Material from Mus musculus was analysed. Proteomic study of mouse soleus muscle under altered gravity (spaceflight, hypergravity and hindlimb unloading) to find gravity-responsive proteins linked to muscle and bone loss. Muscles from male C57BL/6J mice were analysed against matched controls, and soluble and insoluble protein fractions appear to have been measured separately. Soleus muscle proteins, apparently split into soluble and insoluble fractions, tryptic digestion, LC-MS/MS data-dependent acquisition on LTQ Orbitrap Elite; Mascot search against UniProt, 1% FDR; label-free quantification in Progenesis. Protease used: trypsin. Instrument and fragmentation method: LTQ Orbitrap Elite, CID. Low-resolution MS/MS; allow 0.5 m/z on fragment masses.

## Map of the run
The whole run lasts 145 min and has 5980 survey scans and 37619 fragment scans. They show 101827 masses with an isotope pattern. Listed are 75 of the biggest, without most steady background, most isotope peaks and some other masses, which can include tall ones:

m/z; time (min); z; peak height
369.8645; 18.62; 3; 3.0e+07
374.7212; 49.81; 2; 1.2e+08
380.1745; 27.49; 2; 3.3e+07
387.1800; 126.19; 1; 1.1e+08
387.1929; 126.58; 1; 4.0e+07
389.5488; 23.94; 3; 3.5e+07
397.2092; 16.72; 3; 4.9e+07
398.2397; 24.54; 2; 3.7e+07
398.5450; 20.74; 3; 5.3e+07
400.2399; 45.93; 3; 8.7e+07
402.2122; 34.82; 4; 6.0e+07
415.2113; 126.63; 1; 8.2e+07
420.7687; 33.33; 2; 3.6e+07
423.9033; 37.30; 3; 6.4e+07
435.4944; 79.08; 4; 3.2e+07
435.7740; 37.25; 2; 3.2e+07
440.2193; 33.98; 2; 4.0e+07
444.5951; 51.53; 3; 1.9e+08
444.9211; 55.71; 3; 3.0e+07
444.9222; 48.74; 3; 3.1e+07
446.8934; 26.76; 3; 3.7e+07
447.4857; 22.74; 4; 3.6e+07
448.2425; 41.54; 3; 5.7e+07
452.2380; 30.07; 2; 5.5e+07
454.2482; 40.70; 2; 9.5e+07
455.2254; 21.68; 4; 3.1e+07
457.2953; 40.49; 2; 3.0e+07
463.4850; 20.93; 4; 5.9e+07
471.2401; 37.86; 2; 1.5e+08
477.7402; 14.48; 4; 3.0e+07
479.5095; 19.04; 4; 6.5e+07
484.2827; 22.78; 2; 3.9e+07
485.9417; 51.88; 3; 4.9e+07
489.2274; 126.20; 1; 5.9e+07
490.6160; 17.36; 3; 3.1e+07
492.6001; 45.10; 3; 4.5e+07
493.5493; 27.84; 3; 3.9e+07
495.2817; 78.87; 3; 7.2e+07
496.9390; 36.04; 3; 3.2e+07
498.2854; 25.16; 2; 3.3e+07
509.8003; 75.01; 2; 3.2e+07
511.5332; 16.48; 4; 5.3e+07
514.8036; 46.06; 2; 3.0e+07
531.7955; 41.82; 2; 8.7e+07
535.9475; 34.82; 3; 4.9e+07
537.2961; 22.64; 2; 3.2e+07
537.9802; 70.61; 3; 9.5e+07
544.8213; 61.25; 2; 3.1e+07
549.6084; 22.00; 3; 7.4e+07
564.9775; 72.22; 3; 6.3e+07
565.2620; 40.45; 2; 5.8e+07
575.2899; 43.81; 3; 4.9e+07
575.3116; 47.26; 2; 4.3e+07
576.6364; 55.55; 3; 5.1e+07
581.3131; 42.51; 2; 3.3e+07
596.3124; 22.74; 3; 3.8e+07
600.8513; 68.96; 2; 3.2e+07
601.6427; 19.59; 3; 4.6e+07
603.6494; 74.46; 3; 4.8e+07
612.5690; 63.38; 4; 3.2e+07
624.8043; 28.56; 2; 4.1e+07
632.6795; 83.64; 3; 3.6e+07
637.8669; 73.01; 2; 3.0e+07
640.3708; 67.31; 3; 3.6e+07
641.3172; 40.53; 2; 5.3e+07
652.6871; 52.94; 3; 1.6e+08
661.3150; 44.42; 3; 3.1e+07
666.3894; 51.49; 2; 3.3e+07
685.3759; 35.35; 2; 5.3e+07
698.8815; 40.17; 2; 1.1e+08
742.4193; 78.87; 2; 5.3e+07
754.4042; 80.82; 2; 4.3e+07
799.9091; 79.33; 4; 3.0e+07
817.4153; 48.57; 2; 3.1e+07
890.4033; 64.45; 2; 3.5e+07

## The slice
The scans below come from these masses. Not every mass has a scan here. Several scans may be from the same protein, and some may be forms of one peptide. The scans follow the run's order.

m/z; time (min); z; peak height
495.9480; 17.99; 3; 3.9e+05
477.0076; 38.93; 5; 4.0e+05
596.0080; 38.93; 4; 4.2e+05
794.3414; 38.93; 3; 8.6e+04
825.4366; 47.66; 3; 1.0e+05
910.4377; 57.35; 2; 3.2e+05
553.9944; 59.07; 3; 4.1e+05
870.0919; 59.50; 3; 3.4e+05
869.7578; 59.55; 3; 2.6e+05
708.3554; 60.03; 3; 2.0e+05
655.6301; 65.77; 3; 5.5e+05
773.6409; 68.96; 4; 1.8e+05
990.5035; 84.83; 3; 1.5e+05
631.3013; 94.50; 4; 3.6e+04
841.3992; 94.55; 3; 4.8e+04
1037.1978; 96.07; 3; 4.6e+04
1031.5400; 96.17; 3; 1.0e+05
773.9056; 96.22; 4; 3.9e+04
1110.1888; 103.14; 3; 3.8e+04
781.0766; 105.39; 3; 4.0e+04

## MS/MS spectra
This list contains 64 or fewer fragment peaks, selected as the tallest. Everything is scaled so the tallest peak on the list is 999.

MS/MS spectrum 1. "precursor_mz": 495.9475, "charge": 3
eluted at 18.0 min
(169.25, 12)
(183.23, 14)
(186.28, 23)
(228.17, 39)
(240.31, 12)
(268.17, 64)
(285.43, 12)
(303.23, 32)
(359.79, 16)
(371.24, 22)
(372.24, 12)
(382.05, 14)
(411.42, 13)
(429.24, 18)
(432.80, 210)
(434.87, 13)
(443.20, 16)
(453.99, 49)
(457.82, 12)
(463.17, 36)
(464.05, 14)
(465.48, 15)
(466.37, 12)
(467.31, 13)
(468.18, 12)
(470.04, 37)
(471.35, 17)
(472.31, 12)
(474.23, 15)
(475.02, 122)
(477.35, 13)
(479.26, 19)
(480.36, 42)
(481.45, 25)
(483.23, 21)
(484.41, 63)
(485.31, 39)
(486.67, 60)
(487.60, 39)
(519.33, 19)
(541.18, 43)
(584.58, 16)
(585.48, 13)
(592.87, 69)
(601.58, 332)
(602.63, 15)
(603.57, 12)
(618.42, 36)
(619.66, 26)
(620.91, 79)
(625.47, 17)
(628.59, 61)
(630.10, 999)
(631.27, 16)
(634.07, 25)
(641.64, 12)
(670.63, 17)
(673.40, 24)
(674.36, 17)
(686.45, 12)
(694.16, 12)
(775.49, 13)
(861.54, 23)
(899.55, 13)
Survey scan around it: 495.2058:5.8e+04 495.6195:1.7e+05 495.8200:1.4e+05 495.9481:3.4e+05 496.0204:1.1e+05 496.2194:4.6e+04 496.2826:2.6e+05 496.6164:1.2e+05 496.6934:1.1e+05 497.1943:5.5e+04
Sequences that fit:
* VK(cam)PDKSGVVTDGVK: 20%
* (cam)-VKPDKSGVVTDGVK: 20%
* VKPDK(cam)SGVVTDGVK: 15%
* VKPD(cam)KSGVVTDGVK: 10%
* other: 35%
The doubt is over which residue is modified.
What each peak is, assuming the first: 228.17: y2-H2O, 268.17: b2-NH3, 303.23: y3, 475.02: b9-H2O²⁺, 484.41: b9²⁺, 601.58: y12²⁺, 618.42: y6, 620.91: b12²⁺, 861.54: y9

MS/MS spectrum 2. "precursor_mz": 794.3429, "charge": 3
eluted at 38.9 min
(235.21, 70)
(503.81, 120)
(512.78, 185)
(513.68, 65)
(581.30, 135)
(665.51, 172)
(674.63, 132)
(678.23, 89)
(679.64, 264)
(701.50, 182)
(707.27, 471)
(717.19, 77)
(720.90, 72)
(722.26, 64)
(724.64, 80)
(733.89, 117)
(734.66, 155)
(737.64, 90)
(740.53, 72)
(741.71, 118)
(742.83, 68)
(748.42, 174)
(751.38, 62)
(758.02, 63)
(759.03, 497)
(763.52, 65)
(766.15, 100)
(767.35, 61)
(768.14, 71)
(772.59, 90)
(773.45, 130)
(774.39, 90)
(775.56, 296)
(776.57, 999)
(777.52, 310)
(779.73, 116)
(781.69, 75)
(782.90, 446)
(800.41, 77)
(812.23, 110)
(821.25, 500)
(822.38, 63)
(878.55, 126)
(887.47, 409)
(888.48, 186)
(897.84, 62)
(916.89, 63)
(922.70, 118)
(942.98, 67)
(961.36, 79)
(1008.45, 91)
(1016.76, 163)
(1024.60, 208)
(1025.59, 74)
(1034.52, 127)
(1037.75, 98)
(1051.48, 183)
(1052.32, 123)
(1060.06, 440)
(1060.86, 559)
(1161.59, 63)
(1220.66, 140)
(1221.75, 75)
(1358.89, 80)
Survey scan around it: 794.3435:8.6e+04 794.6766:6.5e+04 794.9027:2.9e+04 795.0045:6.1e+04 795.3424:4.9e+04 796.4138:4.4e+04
Sequences that fit:
* YVSFEDRHWHHSC(cam)FSC(cam)AR: 99%
What each peak is: 235.21: a2, 512.78: y8²⁺, 581.30: y9²⁺, 665.51: y10-H2O²⁺, 674.63: y10²⁺, 678.23: y15³⁺, 679.64: b10²⁺, 707.27: y16³⁺, 800.41: y6, 821.25: y12²⁺, 878.55: y13²⁺, 887.47: y7, 888.48: y7 isotope, 942.98: y14²⁺, 1016.76: y15²⁺, 1024.60: y8, 1025.59: y8 isotope, 1034.52: b8, 1060.06: y16²⁺, 1161.59: y9, 1220.66: b9, 1221.75: b9 isotope

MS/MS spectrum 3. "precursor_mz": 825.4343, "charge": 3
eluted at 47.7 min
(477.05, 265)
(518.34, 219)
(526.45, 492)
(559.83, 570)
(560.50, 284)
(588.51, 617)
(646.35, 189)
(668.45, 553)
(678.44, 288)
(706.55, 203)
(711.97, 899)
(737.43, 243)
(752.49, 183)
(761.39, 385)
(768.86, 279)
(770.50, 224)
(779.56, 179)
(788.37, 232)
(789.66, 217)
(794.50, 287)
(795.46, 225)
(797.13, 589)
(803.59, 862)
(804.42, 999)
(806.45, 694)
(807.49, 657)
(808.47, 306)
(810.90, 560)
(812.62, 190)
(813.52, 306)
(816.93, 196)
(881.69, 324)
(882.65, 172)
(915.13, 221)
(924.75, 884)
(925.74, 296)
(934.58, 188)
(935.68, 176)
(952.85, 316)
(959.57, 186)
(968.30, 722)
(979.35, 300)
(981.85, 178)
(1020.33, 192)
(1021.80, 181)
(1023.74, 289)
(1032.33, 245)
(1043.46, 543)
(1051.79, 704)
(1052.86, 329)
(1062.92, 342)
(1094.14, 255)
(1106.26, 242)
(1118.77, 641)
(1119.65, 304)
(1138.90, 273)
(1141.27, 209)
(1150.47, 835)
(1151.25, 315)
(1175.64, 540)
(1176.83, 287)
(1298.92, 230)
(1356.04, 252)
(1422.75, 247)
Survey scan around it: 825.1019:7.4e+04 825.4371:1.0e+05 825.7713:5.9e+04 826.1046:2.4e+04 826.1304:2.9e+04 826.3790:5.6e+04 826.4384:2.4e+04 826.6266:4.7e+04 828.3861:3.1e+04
Sequences that fit:
* KLVK(cm)EIIAVSC(cam)GPSQC(cam)QETIR: 35%
* K(cm)LVKEIIAVSC(cam)GPSQC(cam)QETIR: 35%
* other: 30%
The doubt is over which residue is modified.
What each peak is, assuming the first: 518.34: y4, 559.83: y9²⁺, 588.51: y10²⁺, 646.35: y5, 668.45: y11²⁺, 711.97: y12²⁺, 752.49: b6-NH3 or y13-H2O²⁺, 761.39: y13²⁺, 797.13: y14²⁺, 806.45: y6, 915.13: b16²⁺, 934.58: y7, 979.35: b17²⁺, 1021.80: y8, 1043.46: b18²⁺, 1094.14: b19²⁺, 1118.77: y9, 1119.65: y9 isotope, 1175.64: y10, 1176.83: y10 isotope, 1422.75: y12

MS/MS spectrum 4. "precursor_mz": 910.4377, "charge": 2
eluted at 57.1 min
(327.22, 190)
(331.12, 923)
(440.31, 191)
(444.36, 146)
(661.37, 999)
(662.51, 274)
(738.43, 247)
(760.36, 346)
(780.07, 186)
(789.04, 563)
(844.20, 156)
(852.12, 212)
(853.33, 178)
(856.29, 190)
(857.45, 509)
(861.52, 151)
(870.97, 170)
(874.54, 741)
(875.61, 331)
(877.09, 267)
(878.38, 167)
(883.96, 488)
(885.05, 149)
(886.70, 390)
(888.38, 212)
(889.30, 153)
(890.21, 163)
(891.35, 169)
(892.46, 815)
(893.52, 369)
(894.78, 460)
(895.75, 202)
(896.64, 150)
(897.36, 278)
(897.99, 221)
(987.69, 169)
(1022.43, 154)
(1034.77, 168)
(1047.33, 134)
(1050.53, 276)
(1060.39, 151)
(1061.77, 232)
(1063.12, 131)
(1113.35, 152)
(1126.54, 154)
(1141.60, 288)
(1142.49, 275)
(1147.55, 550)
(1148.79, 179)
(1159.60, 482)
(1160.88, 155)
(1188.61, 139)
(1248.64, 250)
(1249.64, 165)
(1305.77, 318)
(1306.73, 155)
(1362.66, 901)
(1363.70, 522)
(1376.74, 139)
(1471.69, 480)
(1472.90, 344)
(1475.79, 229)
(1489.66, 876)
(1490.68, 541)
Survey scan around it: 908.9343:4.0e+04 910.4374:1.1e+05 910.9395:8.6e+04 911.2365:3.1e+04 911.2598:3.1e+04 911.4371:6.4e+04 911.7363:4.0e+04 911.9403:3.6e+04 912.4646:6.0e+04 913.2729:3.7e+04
Sequences that fit:
* NETLGGTC(cam)LNVGC(cam)IPSK: 99%
What each peak is: 327.22: b3-H2O, 331.12: y3, 440.31: b4-H2O, 444.36: y4, 661.37: y6, 662.51: y6 isotope, 738.43: y14²⁺, 760.36: y7, 780.07: y15-H2O²⁺, 789.04: y15²⁺, 857.45: y8-NH3, 874.54: y8, 875.61: y8 isotope, 1060.39: b10, 1141.60: b11-H2O, 1147.55: y10, 1159.60: b11, 1188.61: a12, 1248.64: y11, 1249.64: y11 isotope, 1305.77: y12, 1306.73: y12 isotope, 1362.66: y13, 1363.70: y13 isotope, 1376.74: b13, 1471.69: b14-H2O, 1475.79: y14, 1489.66: b14, 1490.68: b14 isotope

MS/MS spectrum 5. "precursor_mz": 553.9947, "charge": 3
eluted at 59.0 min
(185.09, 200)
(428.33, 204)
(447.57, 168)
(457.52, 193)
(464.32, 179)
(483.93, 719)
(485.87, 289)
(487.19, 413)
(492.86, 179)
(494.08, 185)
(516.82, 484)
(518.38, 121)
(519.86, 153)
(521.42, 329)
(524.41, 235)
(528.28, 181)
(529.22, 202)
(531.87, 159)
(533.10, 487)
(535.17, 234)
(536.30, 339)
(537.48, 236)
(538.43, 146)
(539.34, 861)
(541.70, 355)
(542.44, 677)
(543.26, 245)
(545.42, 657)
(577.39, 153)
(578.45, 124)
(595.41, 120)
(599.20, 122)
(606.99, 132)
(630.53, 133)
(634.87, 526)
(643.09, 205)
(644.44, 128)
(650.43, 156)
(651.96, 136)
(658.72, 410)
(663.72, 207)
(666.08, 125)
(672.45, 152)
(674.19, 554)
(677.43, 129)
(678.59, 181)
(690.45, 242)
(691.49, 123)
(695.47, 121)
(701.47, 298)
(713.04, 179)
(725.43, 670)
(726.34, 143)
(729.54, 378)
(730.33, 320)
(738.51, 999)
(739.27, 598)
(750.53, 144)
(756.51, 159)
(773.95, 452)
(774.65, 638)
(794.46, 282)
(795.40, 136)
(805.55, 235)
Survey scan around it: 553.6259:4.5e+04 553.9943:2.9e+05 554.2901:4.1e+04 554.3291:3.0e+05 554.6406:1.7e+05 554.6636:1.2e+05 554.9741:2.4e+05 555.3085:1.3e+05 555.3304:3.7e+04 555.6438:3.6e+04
Sequences that fit:
* LAEK(cam)EKVDLLFLGK: 30%
* LAEKEK(cam)VDLLFLGK: 30%
* LAEKE(cam)KVDLLFLGK: 10%
* other: 30%
The doubt is over which residue is modified.
What each peak is, assuming the first: 185.09: b2, 428.33: b7²⁺, 464.32: y4, 485.87: b8²⁺, 516.82: y9²⁺, 542.44: b9²⁺, 577.39: y5, 599.20: b10²⁺, 672.45: b11²⁺ or y6-H2O, 674.19: y11²⁺, 690.45: y6, 691.49: y6 isotope, 738.51: y12²⁺, 756.51: b6, 773.95: y13²⁺, 805.55: y7

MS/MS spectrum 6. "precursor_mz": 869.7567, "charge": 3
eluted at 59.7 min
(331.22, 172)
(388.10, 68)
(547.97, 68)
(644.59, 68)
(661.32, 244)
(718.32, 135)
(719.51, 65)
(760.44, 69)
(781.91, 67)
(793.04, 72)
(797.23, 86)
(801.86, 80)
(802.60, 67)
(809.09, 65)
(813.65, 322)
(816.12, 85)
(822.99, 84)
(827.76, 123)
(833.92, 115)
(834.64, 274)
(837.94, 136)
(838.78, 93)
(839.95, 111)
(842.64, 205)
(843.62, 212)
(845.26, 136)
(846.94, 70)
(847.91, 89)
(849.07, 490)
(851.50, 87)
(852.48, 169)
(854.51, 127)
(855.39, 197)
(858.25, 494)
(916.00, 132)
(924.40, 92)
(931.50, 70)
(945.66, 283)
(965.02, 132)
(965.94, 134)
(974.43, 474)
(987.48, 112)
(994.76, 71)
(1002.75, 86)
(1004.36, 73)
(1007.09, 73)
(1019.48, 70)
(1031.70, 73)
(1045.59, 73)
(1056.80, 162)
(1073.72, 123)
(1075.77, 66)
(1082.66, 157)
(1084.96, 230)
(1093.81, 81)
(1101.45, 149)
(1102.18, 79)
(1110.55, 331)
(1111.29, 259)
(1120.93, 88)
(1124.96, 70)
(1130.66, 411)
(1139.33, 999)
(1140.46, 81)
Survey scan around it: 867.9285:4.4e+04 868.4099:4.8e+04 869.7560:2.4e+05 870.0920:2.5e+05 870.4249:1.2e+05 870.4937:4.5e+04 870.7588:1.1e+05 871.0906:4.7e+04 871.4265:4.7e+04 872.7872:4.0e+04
Sequences that fit: no peptide assigned

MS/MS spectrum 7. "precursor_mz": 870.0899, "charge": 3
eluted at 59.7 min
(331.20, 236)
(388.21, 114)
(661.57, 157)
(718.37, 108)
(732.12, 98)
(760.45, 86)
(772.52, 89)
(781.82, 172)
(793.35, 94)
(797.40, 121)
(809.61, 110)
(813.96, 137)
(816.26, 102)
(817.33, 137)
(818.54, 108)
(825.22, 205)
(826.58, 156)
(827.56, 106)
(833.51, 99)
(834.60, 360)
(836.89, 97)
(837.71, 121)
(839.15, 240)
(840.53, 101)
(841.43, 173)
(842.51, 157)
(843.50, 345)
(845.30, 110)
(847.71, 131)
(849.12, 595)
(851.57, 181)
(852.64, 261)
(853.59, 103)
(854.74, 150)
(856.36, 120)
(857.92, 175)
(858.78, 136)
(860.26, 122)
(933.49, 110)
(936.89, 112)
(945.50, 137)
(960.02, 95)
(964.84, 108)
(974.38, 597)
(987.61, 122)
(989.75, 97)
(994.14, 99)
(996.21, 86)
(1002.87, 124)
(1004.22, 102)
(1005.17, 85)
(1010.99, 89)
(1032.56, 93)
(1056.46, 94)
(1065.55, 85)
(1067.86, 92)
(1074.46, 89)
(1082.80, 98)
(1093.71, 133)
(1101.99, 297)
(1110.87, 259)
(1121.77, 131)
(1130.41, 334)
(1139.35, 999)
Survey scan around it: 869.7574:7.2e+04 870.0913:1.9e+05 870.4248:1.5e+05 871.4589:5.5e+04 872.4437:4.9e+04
Sequences that fit:
* TVC(cam)IEK(cm)NETLGGTC(cam)LNVGC(cam)IPSK: 35%
* other: 65%
What each peak is: 331.20: y3, 760.45: y7, 974.38: b17²⁺, 987.61: y9, 1002.87: b18²⁺, 1032.56: b8, 1130.41: b20-H2O²⁺ or y10-NH3, 1139.35: b20²⁺

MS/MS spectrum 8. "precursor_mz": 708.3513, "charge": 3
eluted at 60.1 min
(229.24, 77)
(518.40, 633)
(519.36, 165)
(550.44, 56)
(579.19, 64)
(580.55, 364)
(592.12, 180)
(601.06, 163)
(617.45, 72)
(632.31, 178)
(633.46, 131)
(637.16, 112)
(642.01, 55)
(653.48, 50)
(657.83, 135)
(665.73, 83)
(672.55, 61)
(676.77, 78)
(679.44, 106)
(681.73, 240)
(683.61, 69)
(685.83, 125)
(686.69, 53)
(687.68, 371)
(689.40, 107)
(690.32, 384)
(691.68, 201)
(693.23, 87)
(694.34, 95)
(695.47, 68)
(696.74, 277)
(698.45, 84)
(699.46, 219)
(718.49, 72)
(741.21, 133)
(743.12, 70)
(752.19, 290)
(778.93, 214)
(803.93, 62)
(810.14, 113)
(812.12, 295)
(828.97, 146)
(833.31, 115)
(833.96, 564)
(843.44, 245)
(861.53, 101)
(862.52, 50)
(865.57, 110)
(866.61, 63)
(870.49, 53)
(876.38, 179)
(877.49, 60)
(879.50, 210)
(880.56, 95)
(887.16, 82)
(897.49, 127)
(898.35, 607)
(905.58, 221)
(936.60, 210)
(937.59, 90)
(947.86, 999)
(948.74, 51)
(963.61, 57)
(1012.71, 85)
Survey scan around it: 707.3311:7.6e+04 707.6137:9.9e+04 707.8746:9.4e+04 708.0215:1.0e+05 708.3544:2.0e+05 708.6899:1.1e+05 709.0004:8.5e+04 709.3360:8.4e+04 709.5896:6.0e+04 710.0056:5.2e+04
Sequences that fit: unidentified

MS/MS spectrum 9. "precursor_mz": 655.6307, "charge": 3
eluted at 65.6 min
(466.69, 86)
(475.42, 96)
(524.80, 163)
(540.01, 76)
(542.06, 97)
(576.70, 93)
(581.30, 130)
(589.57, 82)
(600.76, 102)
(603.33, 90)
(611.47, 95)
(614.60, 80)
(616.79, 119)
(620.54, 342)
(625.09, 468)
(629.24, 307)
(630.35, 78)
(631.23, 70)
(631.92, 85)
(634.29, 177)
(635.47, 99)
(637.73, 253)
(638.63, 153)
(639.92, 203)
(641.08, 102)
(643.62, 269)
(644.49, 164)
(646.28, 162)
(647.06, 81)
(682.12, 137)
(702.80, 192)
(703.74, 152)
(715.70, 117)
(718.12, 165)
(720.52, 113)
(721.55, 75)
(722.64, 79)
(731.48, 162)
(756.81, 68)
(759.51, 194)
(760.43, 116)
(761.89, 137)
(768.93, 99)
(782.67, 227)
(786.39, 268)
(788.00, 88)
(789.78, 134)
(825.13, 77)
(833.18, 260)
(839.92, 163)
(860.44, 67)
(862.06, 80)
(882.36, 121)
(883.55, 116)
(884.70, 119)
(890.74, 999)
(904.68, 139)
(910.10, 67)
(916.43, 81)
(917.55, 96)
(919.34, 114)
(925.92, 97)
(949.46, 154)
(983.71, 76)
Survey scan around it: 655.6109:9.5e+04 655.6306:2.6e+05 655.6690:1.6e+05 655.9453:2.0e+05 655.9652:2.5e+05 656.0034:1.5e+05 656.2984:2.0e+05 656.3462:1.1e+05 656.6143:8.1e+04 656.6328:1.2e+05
Sequences that fit:
* MAHAMN(deam)EYPDSC(cam)AVLVR: 55%
* other: 45%
What each peak is: 475.42: b8²⁺, 581.30: b10²⁺ or y10-H2O²⁺, 625.09: b11²⁺, 629.24: a6, 786.39: b7 or y7-H2O, 789.78: b14²⁺, 917.55: y16²⁺, 919.34: y8, 949.46: b8

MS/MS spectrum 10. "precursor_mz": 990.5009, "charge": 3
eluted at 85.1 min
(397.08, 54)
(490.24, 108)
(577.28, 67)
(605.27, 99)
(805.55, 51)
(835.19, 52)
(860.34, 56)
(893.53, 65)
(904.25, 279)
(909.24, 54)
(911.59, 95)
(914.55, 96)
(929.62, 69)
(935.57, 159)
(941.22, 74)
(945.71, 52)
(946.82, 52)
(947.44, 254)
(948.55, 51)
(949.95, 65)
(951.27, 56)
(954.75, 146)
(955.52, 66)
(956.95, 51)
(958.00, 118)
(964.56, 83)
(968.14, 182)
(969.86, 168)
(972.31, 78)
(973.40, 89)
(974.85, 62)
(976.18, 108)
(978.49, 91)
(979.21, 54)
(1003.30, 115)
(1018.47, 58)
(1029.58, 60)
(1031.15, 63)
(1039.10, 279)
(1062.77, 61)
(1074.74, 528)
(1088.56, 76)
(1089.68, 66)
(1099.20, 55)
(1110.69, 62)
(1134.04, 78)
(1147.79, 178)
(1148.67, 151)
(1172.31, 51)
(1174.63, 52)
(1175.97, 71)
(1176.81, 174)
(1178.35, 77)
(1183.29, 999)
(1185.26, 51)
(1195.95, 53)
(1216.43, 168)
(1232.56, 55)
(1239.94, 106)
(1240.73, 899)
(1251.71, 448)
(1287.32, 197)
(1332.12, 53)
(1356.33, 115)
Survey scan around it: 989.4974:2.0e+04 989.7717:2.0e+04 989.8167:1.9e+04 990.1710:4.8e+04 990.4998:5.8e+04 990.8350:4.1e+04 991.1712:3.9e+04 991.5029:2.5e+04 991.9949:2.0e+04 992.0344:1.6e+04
Sequences that fit:
* VC(cam)HAHPTLSEAFREAN(deam)LAAAFGKPINF: 35%
* other: 65%
What each peak is: 397.08: b3, 490.24: y4, 605.27: b5, 893.53: y8, 904.25: y25³⁺, 911.59: b16²⁺, 935.57: b26³⁺, 947.44: y9-NH3, 948.55: y9-NH3 isotope, 964.56: y9, 968.14: b17²⁺, 1003.30: b9 or b18²⁺, 1039.10: b19²⁺, 1074.74: b20²⁺, 1176.81: b22²⁺, 1183.29: y22²⁺, 1240.73: b23²⁺, 1251.71: y23²⁺, 1287.32: y24²⁺

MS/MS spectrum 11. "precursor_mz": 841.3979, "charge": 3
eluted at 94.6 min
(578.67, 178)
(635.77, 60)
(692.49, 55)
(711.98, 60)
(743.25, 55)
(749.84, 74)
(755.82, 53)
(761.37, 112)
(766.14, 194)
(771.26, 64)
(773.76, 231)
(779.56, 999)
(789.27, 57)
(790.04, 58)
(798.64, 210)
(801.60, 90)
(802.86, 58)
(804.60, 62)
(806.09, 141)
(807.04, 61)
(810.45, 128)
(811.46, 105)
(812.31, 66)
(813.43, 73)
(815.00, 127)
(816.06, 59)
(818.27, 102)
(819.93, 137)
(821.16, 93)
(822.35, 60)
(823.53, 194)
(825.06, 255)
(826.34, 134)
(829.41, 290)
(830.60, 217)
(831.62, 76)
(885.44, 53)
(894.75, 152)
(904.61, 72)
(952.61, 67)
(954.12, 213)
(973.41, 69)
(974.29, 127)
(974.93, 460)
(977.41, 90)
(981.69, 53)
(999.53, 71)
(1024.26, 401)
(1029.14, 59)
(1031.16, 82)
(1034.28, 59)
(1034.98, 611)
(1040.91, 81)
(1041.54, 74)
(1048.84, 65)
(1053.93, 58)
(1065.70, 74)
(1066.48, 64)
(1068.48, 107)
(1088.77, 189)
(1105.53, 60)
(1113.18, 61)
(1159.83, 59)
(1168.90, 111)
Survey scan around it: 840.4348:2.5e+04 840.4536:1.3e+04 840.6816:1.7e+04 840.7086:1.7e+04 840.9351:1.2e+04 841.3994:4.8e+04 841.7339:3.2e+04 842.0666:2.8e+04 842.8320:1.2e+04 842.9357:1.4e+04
Sequences that fit:
* ADC(cam)EVC(cam)KEFLDRFYNSLLSR: 99%
What each peak is: 692.49: y11²⁺, 766.14: y12²⁺, 779.56: y18³⁺, 894.75: y14²⁺, 999.53: y8, 1024.26: y16²⁺, 1088.77: y17²⁺, 1168.90: y18²⁺

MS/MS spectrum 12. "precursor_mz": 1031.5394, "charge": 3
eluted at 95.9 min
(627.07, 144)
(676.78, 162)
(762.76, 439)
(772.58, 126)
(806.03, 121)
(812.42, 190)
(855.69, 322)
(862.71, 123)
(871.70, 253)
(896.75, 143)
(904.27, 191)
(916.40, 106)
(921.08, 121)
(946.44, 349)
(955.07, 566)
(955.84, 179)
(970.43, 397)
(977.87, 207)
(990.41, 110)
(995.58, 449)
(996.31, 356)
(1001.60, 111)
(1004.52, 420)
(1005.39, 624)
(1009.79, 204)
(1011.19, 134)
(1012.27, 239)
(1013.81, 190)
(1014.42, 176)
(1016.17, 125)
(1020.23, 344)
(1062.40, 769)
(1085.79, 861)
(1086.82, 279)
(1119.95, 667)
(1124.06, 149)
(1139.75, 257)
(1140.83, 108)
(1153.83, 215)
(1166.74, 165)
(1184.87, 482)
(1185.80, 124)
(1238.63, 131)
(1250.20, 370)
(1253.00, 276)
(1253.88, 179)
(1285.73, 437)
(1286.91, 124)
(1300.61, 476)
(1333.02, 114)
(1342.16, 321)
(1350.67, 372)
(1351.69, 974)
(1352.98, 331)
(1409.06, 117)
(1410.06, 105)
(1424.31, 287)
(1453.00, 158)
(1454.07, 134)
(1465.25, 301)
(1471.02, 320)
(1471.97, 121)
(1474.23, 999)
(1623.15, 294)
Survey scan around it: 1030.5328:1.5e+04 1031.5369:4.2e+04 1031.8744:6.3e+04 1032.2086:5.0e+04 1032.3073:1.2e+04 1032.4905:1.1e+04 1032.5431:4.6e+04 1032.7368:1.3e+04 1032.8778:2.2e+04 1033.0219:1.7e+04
Sequences that fit:
* NIILEEGKEILVGDVGQTVDDPYTTFVK: 99%
What each peak is: 627.07: b11²⁺, 676.78: b12²⁺, 762.76: b14²⁺, 812.42: b15²⁺, 855.69: y7, 871.70: y16²⁺, 921.08: y17²⁺, 946.44: b18-H2O²⁺, 955.07: b18²⁺, 970.43: y8, 977.87: y18²⁺, 1004.52: b19²⁺, 1009.79: b9-NH3, 1062.40: b20²⁺, 1085.79: y9, 1086.82: y9 isotope, 1119.95: b21²⁺, 1139.75: b10, 1140.83: b10 isotope, 1166.74: y10-H2O, 1184.87: y10, 1185.80: y10 isotope, 1253.00: b11, 1253.88: b11 isotope, 1285.73: y11, 1286.91: y11 isotope, 1300.61: b24²⁺, 1350.67: b25²⁺, 1409.06: b13, 1410.06: b13 isotope, 1424.31: b26²⁺ or y26-H2O²⁺, 1453.00: y13-H2O, 1454.07: y13-H2O isotope, 1471.02: y13, 1471.97: y13 isotope, 1474.23: b27²⁺, 1623.15: b15

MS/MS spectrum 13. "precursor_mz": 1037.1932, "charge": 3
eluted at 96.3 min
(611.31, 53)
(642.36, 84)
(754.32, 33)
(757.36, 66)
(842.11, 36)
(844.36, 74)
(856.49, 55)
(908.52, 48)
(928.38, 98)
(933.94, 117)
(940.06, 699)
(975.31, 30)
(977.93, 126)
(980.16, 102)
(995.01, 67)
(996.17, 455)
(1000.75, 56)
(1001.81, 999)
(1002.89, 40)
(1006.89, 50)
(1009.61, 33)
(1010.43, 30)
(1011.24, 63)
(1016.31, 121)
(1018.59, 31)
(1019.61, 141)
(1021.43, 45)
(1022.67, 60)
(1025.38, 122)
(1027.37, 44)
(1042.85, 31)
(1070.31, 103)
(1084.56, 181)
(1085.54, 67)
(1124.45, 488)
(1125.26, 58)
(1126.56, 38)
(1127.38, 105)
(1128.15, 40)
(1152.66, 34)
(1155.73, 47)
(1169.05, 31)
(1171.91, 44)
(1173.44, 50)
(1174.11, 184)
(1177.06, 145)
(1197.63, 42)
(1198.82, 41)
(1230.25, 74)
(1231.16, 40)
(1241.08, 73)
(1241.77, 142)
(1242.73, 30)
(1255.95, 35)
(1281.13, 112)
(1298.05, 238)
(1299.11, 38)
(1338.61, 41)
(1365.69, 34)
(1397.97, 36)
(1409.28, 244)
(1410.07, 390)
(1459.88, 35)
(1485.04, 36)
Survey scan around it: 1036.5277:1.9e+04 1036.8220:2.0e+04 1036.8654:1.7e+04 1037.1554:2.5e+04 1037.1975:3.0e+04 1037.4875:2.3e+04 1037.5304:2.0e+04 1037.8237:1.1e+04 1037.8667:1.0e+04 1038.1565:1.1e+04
Sequences that fit:
* GDITKLEVDAIVN(deam)AANSSLLGGGGVDGC(cam)IHR: 45%
* GDITKLEVDAIVNAAN(deam)SSLLGGGGVDGC(cam)IHR: 45%
The doubt is over which residue is modified.
What each peak is, assuming the first: 611.31: b6-NH3, 642.36: y5, 928.38: y19²⁺, 977.93: y20²⁺, 980.16: y29³⁺, 1025.38: b10-NH3 or y21-H2O²⁺, 1027.37: y10, 1070.31: y22²⁺, 1084.56: y11, 1085.54: y11 isotope, 1127.38: y23²⁺ or b24²⁺, 1155.73: b11, 1177.06: y24²⁺ or b25²⁺, 1197.63: y12, 1241.77: y25²⁺, 1298.05: y26²⁺

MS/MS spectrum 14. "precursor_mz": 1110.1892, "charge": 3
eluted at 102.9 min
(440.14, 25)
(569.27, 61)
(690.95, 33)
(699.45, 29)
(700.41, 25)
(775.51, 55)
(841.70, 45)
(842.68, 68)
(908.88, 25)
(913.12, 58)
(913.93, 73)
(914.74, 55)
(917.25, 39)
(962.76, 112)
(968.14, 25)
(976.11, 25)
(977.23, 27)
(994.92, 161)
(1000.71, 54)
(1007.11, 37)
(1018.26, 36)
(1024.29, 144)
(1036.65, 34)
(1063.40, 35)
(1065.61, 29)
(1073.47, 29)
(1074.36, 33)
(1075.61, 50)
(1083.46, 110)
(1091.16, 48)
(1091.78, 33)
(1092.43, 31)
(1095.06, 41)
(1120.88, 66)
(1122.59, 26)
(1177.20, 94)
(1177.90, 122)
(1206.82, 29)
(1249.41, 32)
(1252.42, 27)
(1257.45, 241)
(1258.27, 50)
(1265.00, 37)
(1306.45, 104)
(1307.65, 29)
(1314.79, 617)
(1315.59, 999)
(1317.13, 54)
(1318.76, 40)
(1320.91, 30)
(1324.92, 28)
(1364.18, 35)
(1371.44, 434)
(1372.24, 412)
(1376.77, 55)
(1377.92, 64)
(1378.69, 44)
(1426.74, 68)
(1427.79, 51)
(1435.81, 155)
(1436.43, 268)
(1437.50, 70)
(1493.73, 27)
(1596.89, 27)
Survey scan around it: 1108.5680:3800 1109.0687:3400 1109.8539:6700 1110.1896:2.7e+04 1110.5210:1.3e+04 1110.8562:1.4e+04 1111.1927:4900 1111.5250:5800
Sequences that fit:
* EEAQEIDC(cam)NDEAVFQAVDFSLKQFNPGVK as its M+1 isotope: 90%
What each peak is: 440.14: b4-H2O, 569.27: b5-H2O, 775.51: y14²⁺, 913.12: y16²⁺, 962.76: y17²⁺, 1024.29: y27³⁺ or b18-NH3²⁺, 1177.20: y21²⁺, 1257.45: y22²⁺, 1306.45: y23-NH3²⁺, 1314.79: y23²⁺, 1315.59: b11-H2O, 1371.44: y24²⁺, 1435.81: y25²⁺

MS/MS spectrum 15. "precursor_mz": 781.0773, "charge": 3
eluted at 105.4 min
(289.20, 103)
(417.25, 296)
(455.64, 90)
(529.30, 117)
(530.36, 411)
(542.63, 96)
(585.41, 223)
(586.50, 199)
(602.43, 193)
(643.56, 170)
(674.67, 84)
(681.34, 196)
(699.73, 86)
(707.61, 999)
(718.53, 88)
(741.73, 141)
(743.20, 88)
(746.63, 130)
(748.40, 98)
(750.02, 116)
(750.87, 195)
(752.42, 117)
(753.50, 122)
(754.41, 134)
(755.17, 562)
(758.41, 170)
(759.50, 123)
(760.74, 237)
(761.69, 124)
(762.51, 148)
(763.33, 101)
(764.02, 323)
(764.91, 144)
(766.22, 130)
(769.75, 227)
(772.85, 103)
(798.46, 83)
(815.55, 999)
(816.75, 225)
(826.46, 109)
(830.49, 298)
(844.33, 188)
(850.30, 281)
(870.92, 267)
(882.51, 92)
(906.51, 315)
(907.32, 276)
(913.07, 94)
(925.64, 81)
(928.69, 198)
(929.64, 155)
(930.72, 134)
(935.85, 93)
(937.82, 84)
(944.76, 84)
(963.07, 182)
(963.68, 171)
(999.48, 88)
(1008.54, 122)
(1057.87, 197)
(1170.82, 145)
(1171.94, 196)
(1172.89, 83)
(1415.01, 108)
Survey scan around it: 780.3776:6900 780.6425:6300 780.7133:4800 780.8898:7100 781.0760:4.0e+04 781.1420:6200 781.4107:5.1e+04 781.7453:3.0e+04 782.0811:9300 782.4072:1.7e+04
Sequences that fit:
* (cam)-VGIGAFPTEQINEIGDLLQNR: 65%
* other: 35%
What each peak is: 289.20: y2, 417.25: y3, 529.30: b10²⁺ or y9²⁺, 530.36: y4, 602.43: b6, 643.56: y5, 755.17: b14-H2O²⁺, 758.41: y6, 764.02: b14²⁺, 798.46: y7-NH3, 815.55: y7, 816.75: y7 isotope, 850.30: b16²⁺, 870.92: y15²⁺, 906.51: b17²⁺, 928.69: y8, 963.07: b18²⁺, 1057.87: y9 or b10, 1170.82: b11

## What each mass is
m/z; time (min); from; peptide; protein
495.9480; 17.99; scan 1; VK(cam)PDKSGVVTDGVK (only a guess); Etfb, if the peptide is right
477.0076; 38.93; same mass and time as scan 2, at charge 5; YVSFEDRHWHHSC(cam)FSC(cam)AR; Fhl3
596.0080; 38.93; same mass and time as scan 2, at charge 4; YVSFEDRHWHHSC(cam)FSC(cam)AR; Fhl3
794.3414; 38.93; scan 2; YVSFEDRHWHHSC(cam)FSC(cam)AR; Fhl3
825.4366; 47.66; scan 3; KLVK(cm)EIIAVSC(cam)GPSQC(cam)QETIR (only a guess); Etfb, if the peptide is right
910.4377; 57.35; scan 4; NETLGGTC(cam)LNVGC(cam)IPSK; Dld
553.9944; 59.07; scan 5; LAEK(cam)EKVDLLFLGK (only a guess); Etfb, if the peptide is right
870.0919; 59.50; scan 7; TVC(cam)IEK(cm)NETLGGTC(cam)LNVGC(cam)IPSK (only a guess); Dld, if the peptide is right
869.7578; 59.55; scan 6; not assigned; -
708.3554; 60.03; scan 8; not assigned; -
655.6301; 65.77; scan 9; MAHAMN(deam)EYPDSC(cam)AVLVR (uncertain); Apip, if the peptide is right
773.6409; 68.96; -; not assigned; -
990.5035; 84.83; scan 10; VC(cam)HAHPTLSEAFREAN(deam)LAAAFGKPINF (only a guess); Dld, if the peptide is right
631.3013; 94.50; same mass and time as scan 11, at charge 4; ADC(cam)EVC(cam)KEFLDRFYNSLLSR; Cdnf
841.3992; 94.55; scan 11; ADC(cam)EVC(cam)KEFLDRFYNSLLSR; Cdnf
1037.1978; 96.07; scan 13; GDITKLEVDAIVN(deam)AANSSLLGGGGVDGC(cam)IHR (site uncertain); Macrod1
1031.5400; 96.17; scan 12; NIILEEGKEILVGDVGQTVDDPYTTFVK; Cfl1
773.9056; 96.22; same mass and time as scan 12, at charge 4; NIILEEGKEILVGDVGQTVDDPYTTFVK; Cfl1
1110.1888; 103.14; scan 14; EEAQEIDC(cam)NDEAVFQAVDFSLKQFNPGVK as its M+1 isotope; Kng1
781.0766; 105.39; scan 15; (cam)-VGIGAFPTEQINEIGDLLQNR (uncertain); Adss1, if the peptide is right